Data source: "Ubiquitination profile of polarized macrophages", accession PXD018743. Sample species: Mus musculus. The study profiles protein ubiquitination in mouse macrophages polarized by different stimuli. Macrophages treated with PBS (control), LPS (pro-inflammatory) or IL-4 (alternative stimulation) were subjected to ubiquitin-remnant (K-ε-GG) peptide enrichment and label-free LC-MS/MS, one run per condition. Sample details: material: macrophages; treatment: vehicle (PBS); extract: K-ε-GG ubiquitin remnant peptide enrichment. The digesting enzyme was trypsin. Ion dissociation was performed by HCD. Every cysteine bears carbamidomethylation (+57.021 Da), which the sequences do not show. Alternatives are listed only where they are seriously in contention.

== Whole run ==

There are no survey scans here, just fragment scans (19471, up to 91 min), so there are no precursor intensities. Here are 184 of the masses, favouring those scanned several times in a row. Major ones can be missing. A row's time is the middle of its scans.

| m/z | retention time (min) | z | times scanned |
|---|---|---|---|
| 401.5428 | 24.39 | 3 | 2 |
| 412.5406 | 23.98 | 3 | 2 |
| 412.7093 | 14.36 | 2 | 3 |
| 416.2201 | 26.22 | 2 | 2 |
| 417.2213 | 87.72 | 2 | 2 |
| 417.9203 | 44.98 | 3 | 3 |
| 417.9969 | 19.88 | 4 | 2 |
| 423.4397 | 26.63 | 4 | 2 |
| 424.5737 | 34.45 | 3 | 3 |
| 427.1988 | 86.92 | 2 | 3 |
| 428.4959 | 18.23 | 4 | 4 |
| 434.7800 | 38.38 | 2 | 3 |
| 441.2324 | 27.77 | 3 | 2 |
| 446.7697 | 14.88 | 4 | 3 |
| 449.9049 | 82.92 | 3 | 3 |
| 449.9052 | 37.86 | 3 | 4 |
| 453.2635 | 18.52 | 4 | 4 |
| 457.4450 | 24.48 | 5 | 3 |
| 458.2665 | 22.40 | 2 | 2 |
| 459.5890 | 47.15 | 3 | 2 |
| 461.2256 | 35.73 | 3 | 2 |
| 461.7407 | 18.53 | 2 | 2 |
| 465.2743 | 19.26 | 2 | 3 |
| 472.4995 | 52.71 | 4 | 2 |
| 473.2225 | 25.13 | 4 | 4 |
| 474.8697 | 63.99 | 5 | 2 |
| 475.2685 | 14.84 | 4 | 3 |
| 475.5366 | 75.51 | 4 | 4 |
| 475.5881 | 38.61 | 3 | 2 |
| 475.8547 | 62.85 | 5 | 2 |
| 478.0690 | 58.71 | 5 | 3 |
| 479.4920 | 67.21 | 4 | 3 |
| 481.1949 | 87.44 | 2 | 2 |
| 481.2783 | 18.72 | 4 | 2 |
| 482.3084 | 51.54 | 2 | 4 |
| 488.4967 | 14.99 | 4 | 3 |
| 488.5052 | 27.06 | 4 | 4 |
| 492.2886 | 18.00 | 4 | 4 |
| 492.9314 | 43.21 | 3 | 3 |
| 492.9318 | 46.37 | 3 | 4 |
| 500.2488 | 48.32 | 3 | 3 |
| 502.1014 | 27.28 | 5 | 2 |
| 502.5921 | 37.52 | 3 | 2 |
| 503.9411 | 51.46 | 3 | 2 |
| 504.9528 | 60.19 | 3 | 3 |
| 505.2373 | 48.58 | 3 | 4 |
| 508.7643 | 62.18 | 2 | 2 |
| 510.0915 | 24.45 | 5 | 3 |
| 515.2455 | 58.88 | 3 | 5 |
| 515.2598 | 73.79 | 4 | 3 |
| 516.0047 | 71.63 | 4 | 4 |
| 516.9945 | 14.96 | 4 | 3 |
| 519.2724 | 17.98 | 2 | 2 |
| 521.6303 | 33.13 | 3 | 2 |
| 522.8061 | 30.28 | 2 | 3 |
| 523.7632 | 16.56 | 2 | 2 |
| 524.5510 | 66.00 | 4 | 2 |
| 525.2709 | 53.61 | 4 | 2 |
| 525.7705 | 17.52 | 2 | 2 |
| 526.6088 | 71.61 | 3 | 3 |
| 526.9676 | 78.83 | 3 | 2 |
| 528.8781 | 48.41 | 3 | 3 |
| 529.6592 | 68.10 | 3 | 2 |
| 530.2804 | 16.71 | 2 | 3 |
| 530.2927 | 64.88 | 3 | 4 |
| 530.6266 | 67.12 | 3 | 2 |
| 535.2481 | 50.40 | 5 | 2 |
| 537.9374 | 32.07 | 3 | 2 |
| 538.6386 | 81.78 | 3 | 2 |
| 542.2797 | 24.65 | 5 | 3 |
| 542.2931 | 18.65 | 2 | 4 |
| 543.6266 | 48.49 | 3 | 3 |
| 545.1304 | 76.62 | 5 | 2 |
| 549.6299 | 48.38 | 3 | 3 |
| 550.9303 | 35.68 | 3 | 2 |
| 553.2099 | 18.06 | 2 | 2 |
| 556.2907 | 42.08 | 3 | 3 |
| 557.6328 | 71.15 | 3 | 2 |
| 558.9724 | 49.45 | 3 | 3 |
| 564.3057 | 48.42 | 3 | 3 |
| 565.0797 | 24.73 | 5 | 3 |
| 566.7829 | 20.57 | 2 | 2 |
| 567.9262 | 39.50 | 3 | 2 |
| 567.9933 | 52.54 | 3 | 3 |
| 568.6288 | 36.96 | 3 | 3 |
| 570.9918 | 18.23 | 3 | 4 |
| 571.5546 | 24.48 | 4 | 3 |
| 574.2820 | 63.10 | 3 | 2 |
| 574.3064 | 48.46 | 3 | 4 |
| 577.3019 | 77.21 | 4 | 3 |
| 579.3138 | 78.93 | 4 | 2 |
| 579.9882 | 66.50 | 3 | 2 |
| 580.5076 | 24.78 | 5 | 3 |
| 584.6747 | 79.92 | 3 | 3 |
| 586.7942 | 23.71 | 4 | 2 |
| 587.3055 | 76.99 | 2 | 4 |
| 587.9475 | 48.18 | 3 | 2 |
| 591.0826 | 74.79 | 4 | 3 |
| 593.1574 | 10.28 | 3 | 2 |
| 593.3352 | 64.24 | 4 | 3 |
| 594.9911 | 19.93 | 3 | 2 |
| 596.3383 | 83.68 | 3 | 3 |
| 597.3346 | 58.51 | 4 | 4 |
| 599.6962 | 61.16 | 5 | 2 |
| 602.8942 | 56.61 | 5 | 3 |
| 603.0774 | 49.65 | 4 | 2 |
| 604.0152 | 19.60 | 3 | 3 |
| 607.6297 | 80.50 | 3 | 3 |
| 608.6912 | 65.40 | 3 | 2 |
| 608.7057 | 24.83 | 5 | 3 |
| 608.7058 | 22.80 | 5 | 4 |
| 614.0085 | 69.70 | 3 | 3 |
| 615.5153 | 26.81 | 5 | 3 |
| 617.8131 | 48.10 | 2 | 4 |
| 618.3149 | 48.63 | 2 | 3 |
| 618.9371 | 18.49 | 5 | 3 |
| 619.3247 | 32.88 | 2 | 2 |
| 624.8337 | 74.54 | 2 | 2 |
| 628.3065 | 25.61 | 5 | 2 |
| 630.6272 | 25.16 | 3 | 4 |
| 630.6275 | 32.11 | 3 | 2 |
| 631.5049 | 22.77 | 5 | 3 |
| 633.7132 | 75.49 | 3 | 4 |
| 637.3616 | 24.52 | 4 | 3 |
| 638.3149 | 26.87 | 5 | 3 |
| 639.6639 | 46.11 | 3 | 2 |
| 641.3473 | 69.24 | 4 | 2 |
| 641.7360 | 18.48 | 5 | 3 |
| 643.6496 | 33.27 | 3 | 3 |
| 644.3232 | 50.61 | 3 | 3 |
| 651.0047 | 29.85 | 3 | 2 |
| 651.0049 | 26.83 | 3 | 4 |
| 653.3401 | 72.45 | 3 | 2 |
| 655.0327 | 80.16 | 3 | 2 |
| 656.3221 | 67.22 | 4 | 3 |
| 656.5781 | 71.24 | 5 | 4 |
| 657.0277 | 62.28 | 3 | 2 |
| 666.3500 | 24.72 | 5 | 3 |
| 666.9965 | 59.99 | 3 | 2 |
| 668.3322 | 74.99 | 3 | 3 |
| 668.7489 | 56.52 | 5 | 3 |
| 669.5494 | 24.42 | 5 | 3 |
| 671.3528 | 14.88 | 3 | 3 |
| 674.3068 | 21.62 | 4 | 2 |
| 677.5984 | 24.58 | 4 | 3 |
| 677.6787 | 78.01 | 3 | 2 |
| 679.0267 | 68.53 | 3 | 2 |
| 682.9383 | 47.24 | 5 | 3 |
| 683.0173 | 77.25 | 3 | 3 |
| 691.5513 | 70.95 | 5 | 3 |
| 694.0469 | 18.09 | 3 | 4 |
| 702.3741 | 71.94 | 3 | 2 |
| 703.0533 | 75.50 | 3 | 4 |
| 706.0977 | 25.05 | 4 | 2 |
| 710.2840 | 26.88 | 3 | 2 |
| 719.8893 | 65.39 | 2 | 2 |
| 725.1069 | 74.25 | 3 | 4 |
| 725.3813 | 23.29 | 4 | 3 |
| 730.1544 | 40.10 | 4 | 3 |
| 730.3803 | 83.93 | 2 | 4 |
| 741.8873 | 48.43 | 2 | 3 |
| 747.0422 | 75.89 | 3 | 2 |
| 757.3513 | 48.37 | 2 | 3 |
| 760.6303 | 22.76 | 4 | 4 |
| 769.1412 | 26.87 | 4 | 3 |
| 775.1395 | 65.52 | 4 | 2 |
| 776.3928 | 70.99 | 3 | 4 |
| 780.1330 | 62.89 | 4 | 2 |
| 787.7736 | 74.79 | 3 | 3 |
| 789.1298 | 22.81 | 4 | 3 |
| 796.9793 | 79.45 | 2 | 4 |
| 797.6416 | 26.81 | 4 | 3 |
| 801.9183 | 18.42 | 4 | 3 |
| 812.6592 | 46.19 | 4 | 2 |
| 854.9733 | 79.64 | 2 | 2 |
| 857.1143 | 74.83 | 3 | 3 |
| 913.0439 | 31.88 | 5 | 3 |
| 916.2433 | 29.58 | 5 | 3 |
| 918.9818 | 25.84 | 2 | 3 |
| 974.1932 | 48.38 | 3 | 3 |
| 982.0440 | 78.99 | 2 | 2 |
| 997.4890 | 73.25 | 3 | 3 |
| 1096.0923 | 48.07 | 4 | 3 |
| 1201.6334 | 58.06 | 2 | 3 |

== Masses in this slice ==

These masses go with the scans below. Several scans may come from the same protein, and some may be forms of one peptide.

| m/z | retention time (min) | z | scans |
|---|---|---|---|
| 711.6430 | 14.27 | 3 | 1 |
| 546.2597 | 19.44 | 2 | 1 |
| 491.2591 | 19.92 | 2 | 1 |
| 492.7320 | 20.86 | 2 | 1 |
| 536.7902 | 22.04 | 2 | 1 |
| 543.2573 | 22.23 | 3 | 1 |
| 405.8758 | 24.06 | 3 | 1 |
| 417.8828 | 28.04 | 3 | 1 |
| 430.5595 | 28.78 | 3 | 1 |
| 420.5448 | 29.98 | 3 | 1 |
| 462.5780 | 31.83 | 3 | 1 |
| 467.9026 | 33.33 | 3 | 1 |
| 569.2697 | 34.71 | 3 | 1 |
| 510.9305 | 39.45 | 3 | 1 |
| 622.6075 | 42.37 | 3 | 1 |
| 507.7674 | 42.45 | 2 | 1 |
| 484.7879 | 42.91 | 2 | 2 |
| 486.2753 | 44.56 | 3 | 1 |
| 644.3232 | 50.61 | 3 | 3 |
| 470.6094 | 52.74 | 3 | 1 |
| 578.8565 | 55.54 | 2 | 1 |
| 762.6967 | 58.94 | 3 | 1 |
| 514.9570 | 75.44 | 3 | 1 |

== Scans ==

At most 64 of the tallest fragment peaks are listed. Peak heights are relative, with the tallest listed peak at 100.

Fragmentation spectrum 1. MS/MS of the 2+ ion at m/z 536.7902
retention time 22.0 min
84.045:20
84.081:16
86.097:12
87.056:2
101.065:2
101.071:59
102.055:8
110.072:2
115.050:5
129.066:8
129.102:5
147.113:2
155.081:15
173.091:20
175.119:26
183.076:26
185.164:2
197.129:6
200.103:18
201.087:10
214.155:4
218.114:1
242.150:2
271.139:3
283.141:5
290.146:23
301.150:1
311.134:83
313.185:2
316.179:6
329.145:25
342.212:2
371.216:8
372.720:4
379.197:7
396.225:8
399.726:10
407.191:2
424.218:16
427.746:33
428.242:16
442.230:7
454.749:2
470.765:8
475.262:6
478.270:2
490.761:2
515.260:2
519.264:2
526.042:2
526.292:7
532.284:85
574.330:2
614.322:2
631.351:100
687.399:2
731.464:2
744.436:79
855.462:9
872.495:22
Potential peptides:
  EAQLVK(+114.04)DR | 99%
From: Solute carrier family 12 member 6 (Slc12a6, Q924N4) (or a close relative)
Fragment matches:
* 631.351 = y4
* 532.284 = y3
* 311.134 = b3-H2O
* 744.436 = y5
* 101.071 = imm(Q)
* 427.746 = y6-H2O++
* 175.119 = y1
* 183.076 = b2-H2O
* 329.145 = b3
* 290.146 = y2
* 872.495 = y6
* 84.045 = imm(E-H2O)
* 173.091 = a2
* 200.103 = internal AQ
* 424.218 = b4-H2O
* 428.242 = y6-NH3++
* 86.097 = imm(L/I)
* 201.087 = b2
* 855.462 = y6-NH3
* 102.055 = a1
* 442.230 = b4
* 316.179 = y4++
* 372.720 = y5++
* 214.155 = internal QL-CO
* 242.150 = internal QL
* 515.260 = y3-NH3
* 342.212 = internal VK(+114.04)
* 614.322 = y4-NH3
* 313.185 = internal AQL
* 301.150 = a3

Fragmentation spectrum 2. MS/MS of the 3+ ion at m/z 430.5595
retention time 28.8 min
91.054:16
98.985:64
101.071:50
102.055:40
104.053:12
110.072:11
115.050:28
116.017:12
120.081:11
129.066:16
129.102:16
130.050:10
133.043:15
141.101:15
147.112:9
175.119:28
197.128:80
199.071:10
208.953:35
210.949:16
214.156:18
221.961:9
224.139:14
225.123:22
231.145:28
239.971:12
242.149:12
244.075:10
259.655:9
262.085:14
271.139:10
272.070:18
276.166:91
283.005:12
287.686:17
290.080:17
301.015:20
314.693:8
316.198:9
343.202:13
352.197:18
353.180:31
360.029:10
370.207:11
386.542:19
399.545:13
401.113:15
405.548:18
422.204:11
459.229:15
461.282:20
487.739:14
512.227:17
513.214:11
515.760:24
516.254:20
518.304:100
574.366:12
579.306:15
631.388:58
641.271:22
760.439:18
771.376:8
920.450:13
Potential peptides:
  QLQCELK(+114.04)TR | 99%
From: Midasin (Mdn1, A2ANY6)
Fragment matches:
* 518.304 = y3
* 276.166 = y2
* 631.388 = y4
* 101.071 = a1
* 102.055 = imm(E)
* 353.180 = b3-NH3
* 175.119 = y1
* 515.760 = y7-H2O++
* 225.123 = b2-NH3
* 641.271 = b5-H2O
* 516.254 = y7-NH3++
* 272.070 = internal CE-H2O
* 352.197 = b3-H2O
* 214.156 = a2
* 512.227 = b4-H2O
* 290.080 = internal CE
* 133.043 = imm(C(cam))
* 224.139 = b2-H2O
* 262.085 = internal CE-CO
* 920.450 = y6
* 242.149 = b2
* 370.207 = b3
* 513.214 = b4-NH3
* 316.198 = y4++
* 259.655 = y3++

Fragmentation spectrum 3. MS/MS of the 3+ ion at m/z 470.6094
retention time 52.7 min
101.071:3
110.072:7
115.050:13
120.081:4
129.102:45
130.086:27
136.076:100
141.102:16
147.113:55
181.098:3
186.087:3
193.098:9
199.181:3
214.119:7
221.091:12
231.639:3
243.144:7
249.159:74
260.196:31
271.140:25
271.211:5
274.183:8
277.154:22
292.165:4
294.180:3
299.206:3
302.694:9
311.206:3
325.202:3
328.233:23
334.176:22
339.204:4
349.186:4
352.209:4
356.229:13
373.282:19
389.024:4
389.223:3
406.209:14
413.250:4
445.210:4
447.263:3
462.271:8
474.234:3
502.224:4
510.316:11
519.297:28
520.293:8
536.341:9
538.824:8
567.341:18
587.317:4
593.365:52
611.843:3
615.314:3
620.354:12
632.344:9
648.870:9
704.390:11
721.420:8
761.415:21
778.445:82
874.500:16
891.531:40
Potential peptides:
  IYK(+114.04)IGQGYLIK | 99%
From: Large ribosomal subunit protein uL3 (Rpl3, P27659)
Fragment matches:
* 136.076 = imm(Y)
* 778.445 = y7
* 249.159 = a2
* 147.113 = y1
* 593.365 = y5
* 129.102 = y1-H2O
* 891.531 = y8
* 260.196 = y2
* 519.297 = b3
* 130.086 = y1-NH3
* 328.233 = internal K(+114.04)I-CO
* 277.154 = b2
* 334.176 = internal GYL
* 761.415 = y7-NH3
* 373.282 = y3
* 567.341 = y9++
* 874.500 = y8-NH3
* 406.209 = internal YK(+114.04)
* 356.229 = internal K(+114.04)I
* 221.091 = internal GY
* 704.390 = y6-NH3
* 193.098 = internal GY-CO
* 536.341 = y4
* 648.870 = y10++
* 721.420 = y6
* 413.250 = internal K(+114.04)IG
* 186.087 = internal GQ
* 447.263 = internal GYLI
* 101.071 = imm(Q)

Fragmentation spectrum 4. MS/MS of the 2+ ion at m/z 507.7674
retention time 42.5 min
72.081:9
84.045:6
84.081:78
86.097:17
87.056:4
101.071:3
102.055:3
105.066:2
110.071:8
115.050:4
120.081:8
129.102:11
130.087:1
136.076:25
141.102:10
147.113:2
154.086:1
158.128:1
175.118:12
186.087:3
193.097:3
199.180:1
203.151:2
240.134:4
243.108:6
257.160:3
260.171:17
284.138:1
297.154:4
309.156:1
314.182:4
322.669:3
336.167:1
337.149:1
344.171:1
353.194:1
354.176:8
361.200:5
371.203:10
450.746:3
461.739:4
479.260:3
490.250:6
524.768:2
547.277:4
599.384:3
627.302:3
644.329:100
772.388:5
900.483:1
Potential peptides: no reliable match

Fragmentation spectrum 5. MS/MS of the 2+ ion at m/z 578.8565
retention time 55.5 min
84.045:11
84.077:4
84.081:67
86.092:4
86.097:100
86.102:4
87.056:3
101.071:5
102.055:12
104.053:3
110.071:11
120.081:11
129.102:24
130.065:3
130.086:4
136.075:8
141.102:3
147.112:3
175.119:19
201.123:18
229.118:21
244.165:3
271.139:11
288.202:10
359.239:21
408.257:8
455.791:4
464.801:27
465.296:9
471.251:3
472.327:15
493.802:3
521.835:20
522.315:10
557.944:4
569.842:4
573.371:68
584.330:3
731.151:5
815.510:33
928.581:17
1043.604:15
Potential peptides:
  LDLK(+114.04)TIALR | 99%
From: TATA-box-binding protein (Tbp, P29037)
Fragment matches:
* 86.097 = imm(L/I)
* 573.371 = y5
* 815.510 = y6
* 464.801 = y7++
* 229.118 = b2
* 359.239 = y3
* 175.119 = y1
* 201.123 = a2
* 928.581 = y7
* 1043.604 = y8
* 472.327 = y4
* 522.315 = y8++
* 288.202 = y2
* 408.257 = y6++
* 455.791 = y7-H2O++
* 569.842 = precursor-H2O++
* 584.330 = b4
* 471.251 = internal DLK(+114.04)

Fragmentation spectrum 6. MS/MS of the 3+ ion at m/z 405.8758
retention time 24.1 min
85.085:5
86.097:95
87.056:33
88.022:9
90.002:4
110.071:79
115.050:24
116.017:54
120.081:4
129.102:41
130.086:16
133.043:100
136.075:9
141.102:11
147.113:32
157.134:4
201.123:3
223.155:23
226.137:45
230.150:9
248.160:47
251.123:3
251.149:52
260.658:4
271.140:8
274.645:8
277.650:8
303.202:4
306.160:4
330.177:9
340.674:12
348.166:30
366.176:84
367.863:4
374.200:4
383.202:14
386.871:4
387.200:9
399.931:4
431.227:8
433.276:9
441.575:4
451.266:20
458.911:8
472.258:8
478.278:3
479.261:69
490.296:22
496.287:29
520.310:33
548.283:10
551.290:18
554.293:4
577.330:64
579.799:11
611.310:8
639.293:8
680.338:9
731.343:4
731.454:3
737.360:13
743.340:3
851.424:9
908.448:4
Potential peptides:
  HLDICSK(+114.04)TK | 99%
From: Solute carrier family 12 member 6 (Slc12a6, Q924N4)
Fragment matches:
* 133.043 = imm(C(cam))
* 86.097 = imm(L/I)
* 366.176 = b3
* 110.071 = imm(H)
* 479.261 = b4
* 577.330 = y4
* 251.149 = b2
* 248.160 = y2
* 129.102 = y1-H2O
* 147.113 = y1
* 348.166 = b3-H2O
* 223.155 = a2
* 490.296 = y3
* 451.266 = a4
* 130.086 = y1-NH3
* 737.360 = y5
* 330.177 = internal SK(+114.04)
* 230.150 = y2-H2O
* 431.227 = internal SK(+114.04)T
* 639.293 = b5

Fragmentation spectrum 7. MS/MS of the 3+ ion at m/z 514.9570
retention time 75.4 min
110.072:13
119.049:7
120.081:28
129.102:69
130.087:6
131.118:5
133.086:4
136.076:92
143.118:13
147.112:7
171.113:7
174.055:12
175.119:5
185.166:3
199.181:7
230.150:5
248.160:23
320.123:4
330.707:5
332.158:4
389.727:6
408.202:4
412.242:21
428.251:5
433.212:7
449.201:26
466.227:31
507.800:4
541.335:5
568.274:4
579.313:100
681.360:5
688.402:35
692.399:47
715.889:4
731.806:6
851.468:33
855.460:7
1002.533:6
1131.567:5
Potential peptides:
  LGLKEFYILW(+31.99)TK | 90%
From: Calpain-2 catalytic subunit (Capn2, O08529)
Fragment matches:
* 579.313 = y4
* 136.076 = imm(Y)
* 129.102 = y1-H2O
* 692.399 = y5
* 688.402 = b6
* 851.468 = b7
* 466.227 = y3
* 120.081 = imm(F)
* 449.201 = y3-NH3
* 248.160 = y2
* 143.118 = a2
* 855.460 = y6
* 171.113 = b2
* 147.112 = y1
* 130.087 = y1-NH3
* 1002.533 = y7
* 1131.567 = y8
* 541.335 = b5
* 428.251 = internal GLKE
* 230.150 = y2-H2O
* 568.274 = internal KEFY
* 320.123 = internal W(+31.99)T
* 332.158 = internal LW(+31.99)

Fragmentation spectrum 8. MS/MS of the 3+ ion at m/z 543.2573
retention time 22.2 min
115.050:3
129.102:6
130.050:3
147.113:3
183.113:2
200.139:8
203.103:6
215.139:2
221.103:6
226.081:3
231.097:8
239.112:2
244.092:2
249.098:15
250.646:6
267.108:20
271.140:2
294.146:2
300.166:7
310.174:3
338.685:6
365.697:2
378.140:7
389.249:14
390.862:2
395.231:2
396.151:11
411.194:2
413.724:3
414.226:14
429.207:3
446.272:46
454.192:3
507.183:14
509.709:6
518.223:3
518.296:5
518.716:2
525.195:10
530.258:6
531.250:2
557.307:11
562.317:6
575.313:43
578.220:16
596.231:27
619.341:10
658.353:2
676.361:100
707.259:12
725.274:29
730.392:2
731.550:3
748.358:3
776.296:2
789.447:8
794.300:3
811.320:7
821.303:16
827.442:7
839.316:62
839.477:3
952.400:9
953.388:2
Potential peptides:
  EHEEAENITEGK(+114.04)K | 99%
From: Solute carrier family 12 member 6 (Slc12a6, Q924N4)
Fragment matches:
* 676.361 = y5
* 839.316 = b7
* 446.272 = y3
* 575.313 = y4
* 725.274 = b6
* 596.231 = b5
* 267.108 = b2
* 821.303 = b7-H2O
* 578.220 = b5-H2O
* 249.098 = b2-H2O
* 389.249 = y2
* 507.183 = b4-H2O
* 707.259 = b6-H2O
* 396.151 = b3
* 557.307 = y4-H2O
* 525.195 = b4
* 952.400 = b8
* 231.097 = internal TE
* 789.447 = y6
* 811.320 = a7
* 378.140 = b3-H2O
* 300.166 = internal GK(+114.04)
* 338.685 = y5++
* 129.102 = y1-H2O
* 203.103 = internal TE-CO
* 530.258 = internal TEGK(+114.04)
* 147.113 = y1
* 429.207 = internal EGK(+114.04)
* 518.223 = b9-H2O++
* 226.081 = internal EN-H2O
* 518.716 = b9-NH3++
* 239.112 = a2
* 395.231 = y6++
* 658.353 = y5-H2O
* 244.092 = internal EN
* 215.139 = internal IT

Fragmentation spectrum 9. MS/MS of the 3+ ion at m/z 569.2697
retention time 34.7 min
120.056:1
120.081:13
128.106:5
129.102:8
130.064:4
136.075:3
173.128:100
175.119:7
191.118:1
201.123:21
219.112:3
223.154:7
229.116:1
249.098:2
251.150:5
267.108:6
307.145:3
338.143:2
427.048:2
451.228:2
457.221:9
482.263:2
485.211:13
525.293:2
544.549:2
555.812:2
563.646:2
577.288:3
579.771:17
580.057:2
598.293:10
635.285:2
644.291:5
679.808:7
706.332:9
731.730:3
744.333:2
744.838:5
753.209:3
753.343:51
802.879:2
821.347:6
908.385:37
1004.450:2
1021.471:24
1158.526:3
Potential peptides:
  TVFAEHISDECK(+114.04)R | 99%
From: Large ribosomal subunit protein uL3 (Rpl3, P27659)
Fragment matches:
* 173.128 = a2
* 753.343 = y11++
* 908.385 = y6
* 1021.471 = y7
* 201.123 = b2
* 579.771 = y8++
* 485.211 = internal FAEH
* 120.081 = imm(F)
* 706.332 = y4
* 175.119 = y1
* 679.808 = y10++
* 223.154 = internal HI-CO
* 821.347 = y5
* 267.108 = internal EH
* 644.291 = y9++
* 744.838 = y11-NH3++
* 251.150 = internal HI
* 577.288 = y3
* 1158.526 = y8
* 219.112 = internal FA
* 635.285 = y9-H2O++
* 338.143 = internal AEH
* 451.228 = internal AEHI
* 249.098 = internal EH-H2O
* 744.333 = y11-H2O++
* 802.879 = y12++
* 1004.450 = y7-NH3
* 191.118 = internal FA-CO

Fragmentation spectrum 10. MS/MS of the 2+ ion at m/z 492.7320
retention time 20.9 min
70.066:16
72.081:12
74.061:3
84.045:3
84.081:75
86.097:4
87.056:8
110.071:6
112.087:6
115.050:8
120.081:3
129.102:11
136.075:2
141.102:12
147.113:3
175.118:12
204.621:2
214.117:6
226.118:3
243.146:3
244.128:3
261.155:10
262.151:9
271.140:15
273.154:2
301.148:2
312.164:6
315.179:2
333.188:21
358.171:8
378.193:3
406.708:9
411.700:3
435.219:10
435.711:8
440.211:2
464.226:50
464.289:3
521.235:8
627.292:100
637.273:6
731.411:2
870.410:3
Potential peptides:
  DK(+114.04)YMASR | 99%
From: Solute carrier family 12 member 6 (Slc12a6, Q924N4)
Fragment matches:
* 627.292 = y5
* 464.226 = y4
* 333.188 = y3
* 175.118 = y1
* 435.219 = y6++
* 262.151 = y2
* 521.235 = b3
* 358.171 = b2
* 112.087 = imm(R-NH3)
* 136.075 = imm(Y)
* 315.179 = y3-H2O

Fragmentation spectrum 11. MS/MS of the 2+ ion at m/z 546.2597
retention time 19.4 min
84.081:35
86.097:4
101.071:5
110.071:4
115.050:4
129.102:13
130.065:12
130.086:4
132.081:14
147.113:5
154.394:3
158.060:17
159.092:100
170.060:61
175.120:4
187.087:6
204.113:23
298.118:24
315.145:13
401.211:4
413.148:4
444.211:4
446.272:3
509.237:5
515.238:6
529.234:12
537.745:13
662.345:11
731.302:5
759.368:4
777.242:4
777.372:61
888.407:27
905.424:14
Potential peptides:
  WQDDTGK(+114.04)K | 99%
From: Large ribosomal subunit protein uL3 (Rpl3, P27659)
Fragment matches:
* 159.092 = imm(W)
* 777.372 = y6
* 84.081 = imm(K-NH3)
* 888.407 = y7-NH3
* 298.118 = b2-NH3
* 905.424 = y7
* 129.102 = y1-H2O
* 537.745 = precursor-NH3++
* 315.145 = b2
* 662.345 = y5
* 147.113 = y1
* 101.071 = imm(Q)
* 759.368 = y6-H2O
* 444.211 = y7-H2O++
* 401.211 = internal TGK(+114.04)
* 130.086 = y1-NH3
* 413.148 = b3-NH3
* 446.272 = y3

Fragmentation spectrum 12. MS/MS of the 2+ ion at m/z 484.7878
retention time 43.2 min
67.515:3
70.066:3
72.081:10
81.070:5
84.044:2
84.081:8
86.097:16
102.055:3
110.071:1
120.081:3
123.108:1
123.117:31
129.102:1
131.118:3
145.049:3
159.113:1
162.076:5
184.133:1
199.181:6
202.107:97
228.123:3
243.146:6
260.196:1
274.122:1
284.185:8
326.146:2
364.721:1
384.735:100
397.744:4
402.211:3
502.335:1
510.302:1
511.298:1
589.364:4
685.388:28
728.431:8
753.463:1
Potential peptides: no reliable match

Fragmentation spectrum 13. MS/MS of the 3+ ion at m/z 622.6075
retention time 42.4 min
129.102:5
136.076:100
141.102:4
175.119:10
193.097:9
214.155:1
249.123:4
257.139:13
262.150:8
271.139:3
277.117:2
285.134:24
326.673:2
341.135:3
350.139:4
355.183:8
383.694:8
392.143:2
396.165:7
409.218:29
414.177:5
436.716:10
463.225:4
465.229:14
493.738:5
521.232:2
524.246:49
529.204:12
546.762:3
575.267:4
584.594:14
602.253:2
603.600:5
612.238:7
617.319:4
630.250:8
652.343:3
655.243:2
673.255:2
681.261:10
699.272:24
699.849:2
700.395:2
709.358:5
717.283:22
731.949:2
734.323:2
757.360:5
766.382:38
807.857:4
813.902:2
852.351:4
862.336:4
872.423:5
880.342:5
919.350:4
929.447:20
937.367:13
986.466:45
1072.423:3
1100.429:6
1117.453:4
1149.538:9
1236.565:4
Potential peptides:
  HFEDTSYGYK(+114.04)DFSR | 99%
From: Sestrin-1 (Sesn1, P58006)
Fragment matches:
* 136.076 = imm(Y)
* 524.246 = y4
* 986.466 = y7
* 766.382 = y5
* 409.218 = y3
* 285.134 = b2
* 699.272 = b6-H2O
* 717.283 = b6
* 929.447 = y6
* 465.229 = y6++
* 937.367 = b8
* 257.139 = a2
* 529.204 = b4
* 175.119 = y1
* 1149.538 = y8
* 630.250 = b5
* 383.694 = y5++
* 262.150 = y2
* 396.165 = b3-H2O
* 612.238 = b5-H2O
* 1100.429 = b9
* 493.738 = y7++
* 414.177 = b3
* 880.342 = b7
* 862.336 = b7-H2O
* 249.123 = internal FE-CO
* 575.267 = y8++
* 1236.565 = y9
* 852.351 = a7
* 350.139 = b6-H2O++
* 919.350 = b8-H2O
* 277.117 = internal FE
* 521.232 = internal YK(+114.04)D
* 392.143 = internal FED
* 602.253 = a5

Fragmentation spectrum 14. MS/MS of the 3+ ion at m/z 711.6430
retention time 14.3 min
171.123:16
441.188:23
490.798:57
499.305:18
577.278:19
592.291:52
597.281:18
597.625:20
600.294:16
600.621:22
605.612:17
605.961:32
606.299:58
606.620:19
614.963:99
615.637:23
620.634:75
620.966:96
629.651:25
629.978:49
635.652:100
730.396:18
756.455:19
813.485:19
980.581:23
Potential peptides: not identified

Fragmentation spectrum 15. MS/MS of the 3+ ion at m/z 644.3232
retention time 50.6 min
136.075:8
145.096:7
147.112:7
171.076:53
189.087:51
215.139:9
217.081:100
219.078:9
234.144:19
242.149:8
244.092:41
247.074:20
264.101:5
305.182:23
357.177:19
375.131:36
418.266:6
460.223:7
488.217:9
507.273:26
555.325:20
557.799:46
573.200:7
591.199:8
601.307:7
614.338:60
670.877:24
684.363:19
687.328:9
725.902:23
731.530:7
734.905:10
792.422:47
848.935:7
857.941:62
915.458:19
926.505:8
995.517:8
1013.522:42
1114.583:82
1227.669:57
Potential peptides:
  TDMDQIITSK(+114.04)EHLASK | 99%
From: Protein Niban 2 (Niban2, Q8R1F1)
Fragment matches:
* 217.081 = b2
* 1114.583 = y9
* 857.941 = y14++
* 614.338 = y10++
* 1227.669 = y10
* 189.087 = a2
* 792.422 = y13++
* 557.799 = y9++
* 1013.522 = y8
* 244.092 = internal DQ
* 375.131 = internal MDQ
* 507.273 = y8++
* 670.877 = y11++
* 305.182 = y3
* 725.902 = y12-H2O++
* 247.074 = internal DM
* 555.325 = y5
* 684.363 = y6
* 234.144 = y2
* 357.177 = internal DQI
* 915.458 = y15++
* 734.905 = y12++
* 488.217 = internal MDQI
* 219.078 = internal DM-CO
* 215.139 = internal IT
* 995.517 = y8-H2O
* 926.505 = y7
* 591.199 = b5
* 242.149 = internal QI
* 848.935 = y14-H2O++
* 573.200 = b5-H2O
* 147.112 = y1
* 418.266 = y4

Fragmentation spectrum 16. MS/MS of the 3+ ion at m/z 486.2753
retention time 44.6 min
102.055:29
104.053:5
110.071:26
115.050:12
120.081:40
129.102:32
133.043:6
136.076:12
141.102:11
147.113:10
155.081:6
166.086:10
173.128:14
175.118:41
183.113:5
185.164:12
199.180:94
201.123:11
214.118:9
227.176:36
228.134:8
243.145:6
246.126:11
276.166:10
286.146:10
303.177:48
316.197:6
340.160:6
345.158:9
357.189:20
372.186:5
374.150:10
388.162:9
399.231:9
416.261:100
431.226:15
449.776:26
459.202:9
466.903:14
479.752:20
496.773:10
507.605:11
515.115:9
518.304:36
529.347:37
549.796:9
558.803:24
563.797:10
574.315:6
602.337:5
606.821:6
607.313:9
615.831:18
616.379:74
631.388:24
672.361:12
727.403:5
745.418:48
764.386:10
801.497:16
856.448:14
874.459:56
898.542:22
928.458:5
Potential peptides:
  ILNK(+114.04)EESLLQR | 99%
From: Class II histocompatibility antigen, M beta 1 chain (H2-DMb1, P35737)
Fragment matches:
* 416.261 = y3
* 199.180 = a2
* 616.379 = y5
* 874.459 = y7
* 745.418 = y6
* 303.177 = y2
* 175.118 = y1
* 529.347 = y4
* 227.176 = b2
* 102.055 = imm(E)
* 558.803 = y8++
* 357.189 = internal NK(+114.04)
* 615.831 = y9++
* 856.448 = y7-H2O
* 173.128 = internal SL-CO
* 672.361 = y10++
* 201.123 = internal SL
* 286.146 = y2-NH3
* 399.231 = y3-NH3
* 607.313 = y9-NH3++
* 549.796 = y8-H2O++
* 228.134 = internal LN
* 606.821 = y9-H2O++
* 727.403 = y6-H2O
* 183.113 = internal SL-H2O
* 928.458 = b7
* 372.186 = internal K(+114.04)E

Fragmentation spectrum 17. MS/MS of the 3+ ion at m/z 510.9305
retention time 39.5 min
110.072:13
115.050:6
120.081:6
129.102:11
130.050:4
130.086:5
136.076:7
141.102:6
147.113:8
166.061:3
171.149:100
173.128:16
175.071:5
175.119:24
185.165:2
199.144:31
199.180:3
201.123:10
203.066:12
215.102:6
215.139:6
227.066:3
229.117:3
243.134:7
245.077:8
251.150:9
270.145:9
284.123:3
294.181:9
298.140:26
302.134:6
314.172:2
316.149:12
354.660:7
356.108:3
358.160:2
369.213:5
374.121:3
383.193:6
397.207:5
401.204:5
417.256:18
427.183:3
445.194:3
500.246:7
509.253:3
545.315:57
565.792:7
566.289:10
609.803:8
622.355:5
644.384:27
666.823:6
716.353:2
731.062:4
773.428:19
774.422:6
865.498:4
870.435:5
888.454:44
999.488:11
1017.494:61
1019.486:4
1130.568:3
Potential peptides:
  VVDSIEDEVQK(+114.04)R | 99%
From: Phenylalanine--tRNA ligase alpha subunit (Farsa, Q8C0C7)
Fragment matches:
* 171.149 = a2
* 1017.494 = y7
* 545.315 = y3
* 888.454 = y6
* 199.144 = b2
* 644.384 = y4
* 298.140 = internal DSI-H2O
* 175.119 = y1
* 773.428 = y5
* 417.256 = y2
* 173.128 = internal SI-CO
* 316.149 = internal DSI
* 203.066 = internal DS
* 999.488 = y7-H2O
* 201.123 = internal SI
* 566.289 = y8++ iso1
* 245.077 = internal ED
* 565.792 = y8++
* 500.246 = y7-H2O++
* 243.134 = internal IE
* 215.102 = internal VD
* 215.139 = internal IE-CO
* 302.134 = internal VDS
* 666.823 = y10++
* 383.193 = b4-H2O
* 175.071 = internal DS-CO
* 870.435 = y6-H2O
* 401.204 = b4
* 284.123 = internal VDS-H2O
* 445.194 = internal DSIE
* 356.108 = internal EDE-H2O
* 374.121 = internal EDE
* 227.066 = internal ED-H2O
* 1130.568 = y8
* 509.253 = y7++
* 229.117 = internal EV
* 716.353 = y11++
* 314.172 = b3
* 358.160 = internal IED

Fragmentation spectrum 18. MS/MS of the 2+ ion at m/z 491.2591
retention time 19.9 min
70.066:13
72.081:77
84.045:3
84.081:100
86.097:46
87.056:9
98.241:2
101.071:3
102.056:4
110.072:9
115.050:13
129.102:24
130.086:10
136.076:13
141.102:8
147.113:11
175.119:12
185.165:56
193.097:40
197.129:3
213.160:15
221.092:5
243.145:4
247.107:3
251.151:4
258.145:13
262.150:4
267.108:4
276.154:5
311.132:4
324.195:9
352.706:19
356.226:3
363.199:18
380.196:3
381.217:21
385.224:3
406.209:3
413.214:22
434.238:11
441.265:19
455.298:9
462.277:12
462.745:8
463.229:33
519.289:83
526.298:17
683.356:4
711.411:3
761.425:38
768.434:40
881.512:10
Potential peptides:
  GYK(+114.04)GVTSR | 85%
From: Large ribosomal subunit protein uL3 (Rpl3, P27659)
Fragment matches:
* 519.289 = y5
* 72.081 = imm(V)
* 193.097 = a2
* 761.425 = y6
* 463.229 = b3
* 381.217 = y6++
* 363.199 = y3
* 258.145 = internal GVT
* 136.076 = imm(Y)
* 175.119 = y1
* 462.745 = y7++
* 221.092 = b2
* 262.150 = y2

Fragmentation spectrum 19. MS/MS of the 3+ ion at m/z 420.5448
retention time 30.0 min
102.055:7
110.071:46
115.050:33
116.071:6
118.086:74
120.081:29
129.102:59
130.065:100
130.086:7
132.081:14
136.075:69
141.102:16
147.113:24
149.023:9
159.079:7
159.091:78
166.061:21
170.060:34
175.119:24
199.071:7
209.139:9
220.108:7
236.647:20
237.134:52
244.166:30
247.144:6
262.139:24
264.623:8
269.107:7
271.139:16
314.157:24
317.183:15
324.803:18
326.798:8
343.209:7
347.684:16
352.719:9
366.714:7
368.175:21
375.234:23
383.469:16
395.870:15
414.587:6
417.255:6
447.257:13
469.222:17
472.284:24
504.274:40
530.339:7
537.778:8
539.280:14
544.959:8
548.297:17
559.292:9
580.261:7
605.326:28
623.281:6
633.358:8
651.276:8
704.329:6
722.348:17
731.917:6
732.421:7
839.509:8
Potential peptides:
  VHMTWTK(+114.04)DK | 99%
From: Solute carrier family 12 member 6 (Slc12a6, Q924N4)
Fragment matches:
* 159.091 = imm(W)
* 129.102 = y1-H2O
* 237.134 = b2
* 110.071 = imm(H)
* 504.274 = y3
* 605.326 = y4
* 147.113 = y1
* 262.139 = y2
* 368.175 = b3
* 469.222 = b4
* 209.139 = a2
* 130.086 = y1-NH3

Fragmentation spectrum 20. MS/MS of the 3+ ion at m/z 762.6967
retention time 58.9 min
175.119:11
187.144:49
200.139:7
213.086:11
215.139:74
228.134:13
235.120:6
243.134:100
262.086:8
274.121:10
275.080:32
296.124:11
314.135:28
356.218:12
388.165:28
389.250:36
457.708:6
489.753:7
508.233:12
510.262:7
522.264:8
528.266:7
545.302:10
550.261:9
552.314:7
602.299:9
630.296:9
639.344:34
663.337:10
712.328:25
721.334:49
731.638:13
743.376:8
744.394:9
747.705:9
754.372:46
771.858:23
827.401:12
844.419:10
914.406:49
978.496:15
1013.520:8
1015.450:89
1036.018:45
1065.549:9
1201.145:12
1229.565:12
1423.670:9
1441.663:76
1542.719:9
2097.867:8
Potential peptides:
  LEICNLTPDTLTCDSYK(+114.04)K as its M+1 isotope | 98%
From: Calpain-2 catalytic subunit (Capn2, O08529)
Fragment matches:
* 243.134 = b2
* 1015.450 = y7
* 1441.663 = y11
* 215.139 = a2
* 914.406 = y6
* 721.334 = y11++
* 754.372 = y5
* 389.250 = y2
* 639.344 = y4
* 275.080 = internal CN
* 388.165 = internal ICN
* 314.135 = internal TPD
* 712.328 = y11-H2O++
* 771.858 = y12++
* 228.134 = internal NL
* 827.401 = b7-NH3
* 356.218 = b3
* 508.233 = y7++
* 296.124 = internal TPD-H2O
* 213.086 = internal PD
* 274.121 = internal IC
* 844.419 = b7
* 1542.719 = y12
* 630.296 = b5
* 602.299 = a5
* 262.086 = internal TC
* 743.376 = b6
* 528.266 = internal PDTLT
* 200.139 = internal NL-CO
* 552.314 = y3
* 457.708 = y6++

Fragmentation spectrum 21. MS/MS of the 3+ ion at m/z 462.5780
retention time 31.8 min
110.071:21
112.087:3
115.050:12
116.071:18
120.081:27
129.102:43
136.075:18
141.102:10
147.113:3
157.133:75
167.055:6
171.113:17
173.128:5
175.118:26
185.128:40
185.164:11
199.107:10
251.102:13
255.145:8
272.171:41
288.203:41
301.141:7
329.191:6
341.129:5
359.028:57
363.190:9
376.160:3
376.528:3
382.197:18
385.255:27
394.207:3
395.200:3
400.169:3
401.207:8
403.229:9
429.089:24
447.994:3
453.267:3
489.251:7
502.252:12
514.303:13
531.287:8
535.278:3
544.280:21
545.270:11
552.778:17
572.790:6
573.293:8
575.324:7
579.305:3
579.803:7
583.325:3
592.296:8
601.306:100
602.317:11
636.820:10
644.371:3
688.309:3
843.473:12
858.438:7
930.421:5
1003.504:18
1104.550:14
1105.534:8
Potential peptides:
  LAPTCK(+114.04)SELPR | 99%
From: Protein Niban 2 (Niban2, Q8R1F1)
Fragment matches:
* 601.306 = y9++
* 157.133 = a2
* 272.171 = y2
* 185.128 = b2
* 385.255 = y3
* 175.118 = y1
* 1003.504 = y7
* 171.113 = internal PT-CO
* 552.778 = y8++
* 1104.550 = y8
* 514.303 = y4
* 502.252 = y7++
* 843.473 = y6
* 199.107 = internal PT
* 636.820 = y10++
* 255.145 = y2-NH3
* 592.296 = y9-H2O++
* 401.207 = y9+++
* 688.309 = internal PTCK(+114.04)S
* 112.087 = imm(R-NH3)
* 583.325 = y5-H2O

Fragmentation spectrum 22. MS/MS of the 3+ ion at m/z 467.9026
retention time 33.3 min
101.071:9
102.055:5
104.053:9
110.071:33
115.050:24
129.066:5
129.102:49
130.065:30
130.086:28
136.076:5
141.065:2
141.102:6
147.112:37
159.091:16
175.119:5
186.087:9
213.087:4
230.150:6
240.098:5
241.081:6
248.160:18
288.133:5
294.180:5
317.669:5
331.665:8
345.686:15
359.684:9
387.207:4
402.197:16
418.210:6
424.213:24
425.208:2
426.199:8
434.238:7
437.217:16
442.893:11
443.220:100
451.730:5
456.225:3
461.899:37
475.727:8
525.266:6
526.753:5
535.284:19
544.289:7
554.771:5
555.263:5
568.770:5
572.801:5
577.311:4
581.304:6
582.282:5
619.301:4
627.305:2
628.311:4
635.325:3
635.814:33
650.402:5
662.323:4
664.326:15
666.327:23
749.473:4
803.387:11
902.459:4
Potential peptides:
  QEK(+114.04)VHMTWTK | 99%
From: Solute carrier family 12 member 6 (Slc12a6, Q924N4)
Fragment matches:
* 443.220 = y7-NH3++
* 129.102 = y1-H2O
* 461.899 = precursor-H2O+++
* 147.112 = y1
* 110.071 = imm(H)
* 130.086 = y1-NH3
* 666.327 = y5
* 535.284 = y4
* 248.160 = y2
* 159.091 = imm(W)
* 402.197 = y6++
* 803.387 = y6
* 359.684 = b5-H2O++
* 101.071 = a1
* 104.053 = imm(M)
* 475.727 = b7-H2O++
* 434.238 = y3
* 241.081 = b2-NH3
* 581.304 = b4-H2O
* 230.150 = y2-H2O
* 102.055 = imm(E)
* 288.133 = internal TW
* 451.730 = y7++
* 572.801 = y8++
* 582.282 = b4-NH3
* 240.098 = b2-H2O
* 568.770 = b8-H2O++
* 628.311 = y9-H2O++
* 902.459 = y7
* 425.208 = b6-H2O++

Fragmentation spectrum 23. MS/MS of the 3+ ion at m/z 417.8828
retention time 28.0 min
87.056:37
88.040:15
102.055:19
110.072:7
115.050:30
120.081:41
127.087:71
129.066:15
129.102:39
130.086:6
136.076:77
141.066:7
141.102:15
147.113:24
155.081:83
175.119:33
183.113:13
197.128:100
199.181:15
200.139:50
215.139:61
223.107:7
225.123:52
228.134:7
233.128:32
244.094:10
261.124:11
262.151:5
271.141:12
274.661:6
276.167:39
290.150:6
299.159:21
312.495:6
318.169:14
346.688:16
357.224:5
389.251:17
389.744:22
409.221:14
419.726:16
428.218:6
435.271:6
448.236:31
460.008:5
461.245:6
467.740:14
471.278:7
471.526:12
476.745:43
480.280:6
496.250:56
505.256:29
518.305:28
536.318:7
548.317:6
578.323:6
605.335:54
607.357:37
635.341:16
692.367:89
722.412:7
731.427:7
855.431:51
Potential peptides:
  ELGPYSSK(+114.04)TR | 99%
From: Calpain-2 catalytic subunit (Capn2, O08529)
Fragment matches:
* 692.367 = y5
* 155.081 = internal GP
* 136.076 = imm(Y)
* 127.087 = internal GP-CO
* 215.139 = a2
* 496.250 = y8-H2O++
* 605.335 = y4
* 225.123 = b2-H2O
* 855.431 = y6
* 476.745 = y7++
* 276.167 = y2
* 175.119 = y1
* 233.128 = internal PY-CO
* 505.256 = y8++
* 518.305 = y3
* 102.055 = a1
* 346.688 = y5++
* 467.740 = y7-H2O++
* 261.124 = internal PY
* 428.218 = y6++

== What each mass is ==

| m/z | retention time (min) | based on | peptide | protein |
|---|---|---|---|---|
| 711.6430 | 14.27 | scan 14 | unknown | - |
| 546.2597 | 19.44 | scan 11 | WQDDTGK(+114.04)K | Rpl3 |
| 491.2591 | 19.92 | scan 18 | GYK(+114.04)GVTSR | Rpl3 |
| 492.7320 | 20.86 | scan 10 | DK(+114.04)YMASR | Slc12a6 |
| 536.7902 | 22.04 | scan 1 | EAQLVK(+114.04)DR | Slc12a6 (or a close relative) |
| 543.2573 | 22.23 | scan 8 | EHEEAENITEGK(+114.04)K | Slc12a6 |
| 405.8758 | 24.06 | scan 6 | HLDICSK(+114.04)TK | Slc12a6 |
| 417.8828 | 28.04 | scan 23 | ELGPYSSK(+114.04)TR | Capn2 |
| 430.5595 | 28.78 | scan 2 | QLQCELK(+114.04)TR | Mdn1 |
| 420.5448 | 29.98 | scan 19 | VHMTWTK(+114.04)DK | Slc12a6 |
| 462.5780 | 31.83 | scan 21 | LAPTCK(+114.04)SELPR | Niban2 |
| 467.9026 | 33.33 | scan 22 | QEK(+114.04)VHMTWTK | Slc12a6 |
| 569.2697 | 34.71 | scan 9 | TVFAEHISDECK(+114.04)R | Rpl3 |
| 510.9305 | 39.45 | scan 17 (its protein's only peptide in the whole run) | VVDSIEDEVQK(+114.04)R | Farsa (rests on one peptide) |
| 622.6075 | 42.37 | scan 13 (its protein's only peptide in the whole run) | HFEDTSYGYK(+114.04)DFSR | Sesn1 (rests on one peptide) |
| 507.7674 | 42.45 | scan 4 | unknown | - |
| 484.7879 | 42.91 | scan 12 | unknown | - |
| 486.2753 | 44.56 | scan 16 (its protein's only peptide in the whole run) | ILNK(+114.04)EESLLQR | H2-DMb1 (rests on one peptide) |
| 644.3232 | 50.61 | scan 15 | TDMDQIITSK(+114.04)EHLASK | Niban2 |
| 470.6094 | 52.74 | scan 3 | IYK(+114.04)IGQGYLIK | Rpl3 |
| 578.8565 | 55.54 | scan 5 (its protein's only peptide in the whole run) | LDLK(+114.04)TIALR | Tbp (rests on one peptide) |
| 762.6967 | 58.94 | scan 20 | LEICNLTPDTLTCDSYK(+114.04)K as its M+1 isotope | Capn2 |
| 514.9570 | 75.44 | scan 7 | LGLKEFYILW(+31.99)TK | Capn2 |

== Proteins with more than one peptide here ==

- Scans 1, 6, 8, 10, 19 and 22: 6 peptides of Solute carrier family 12 member 6 (Slc12a6, Q924N4). These scans cover residues 165-177, 386-394, 1014-1021 and 1042-1058 of its 1150 residues. 1 of the peptides could also come from a close relative.
- Scans 3, 9, 11 and 18: 4 peptides of Large ribosomal subunit protein uL3 (Rpl3, P27659). These scans cover residues 104-116, 137-144, 227-234 and 284-294 of its 403 residues.
- Scans 7, 20 and 23: 3 peptides of Calpain-2 catalytic subunit (Capn2, O08529). These scans cover residues 62-71, 338-355 and 592-603 of its 700 residues.
- Scans 15 and 21: 2 peptides of Protein Niban 2 (Niban2, Q8R1F1). These scans cover residues 307-322 and 508-518 of its 749 residues.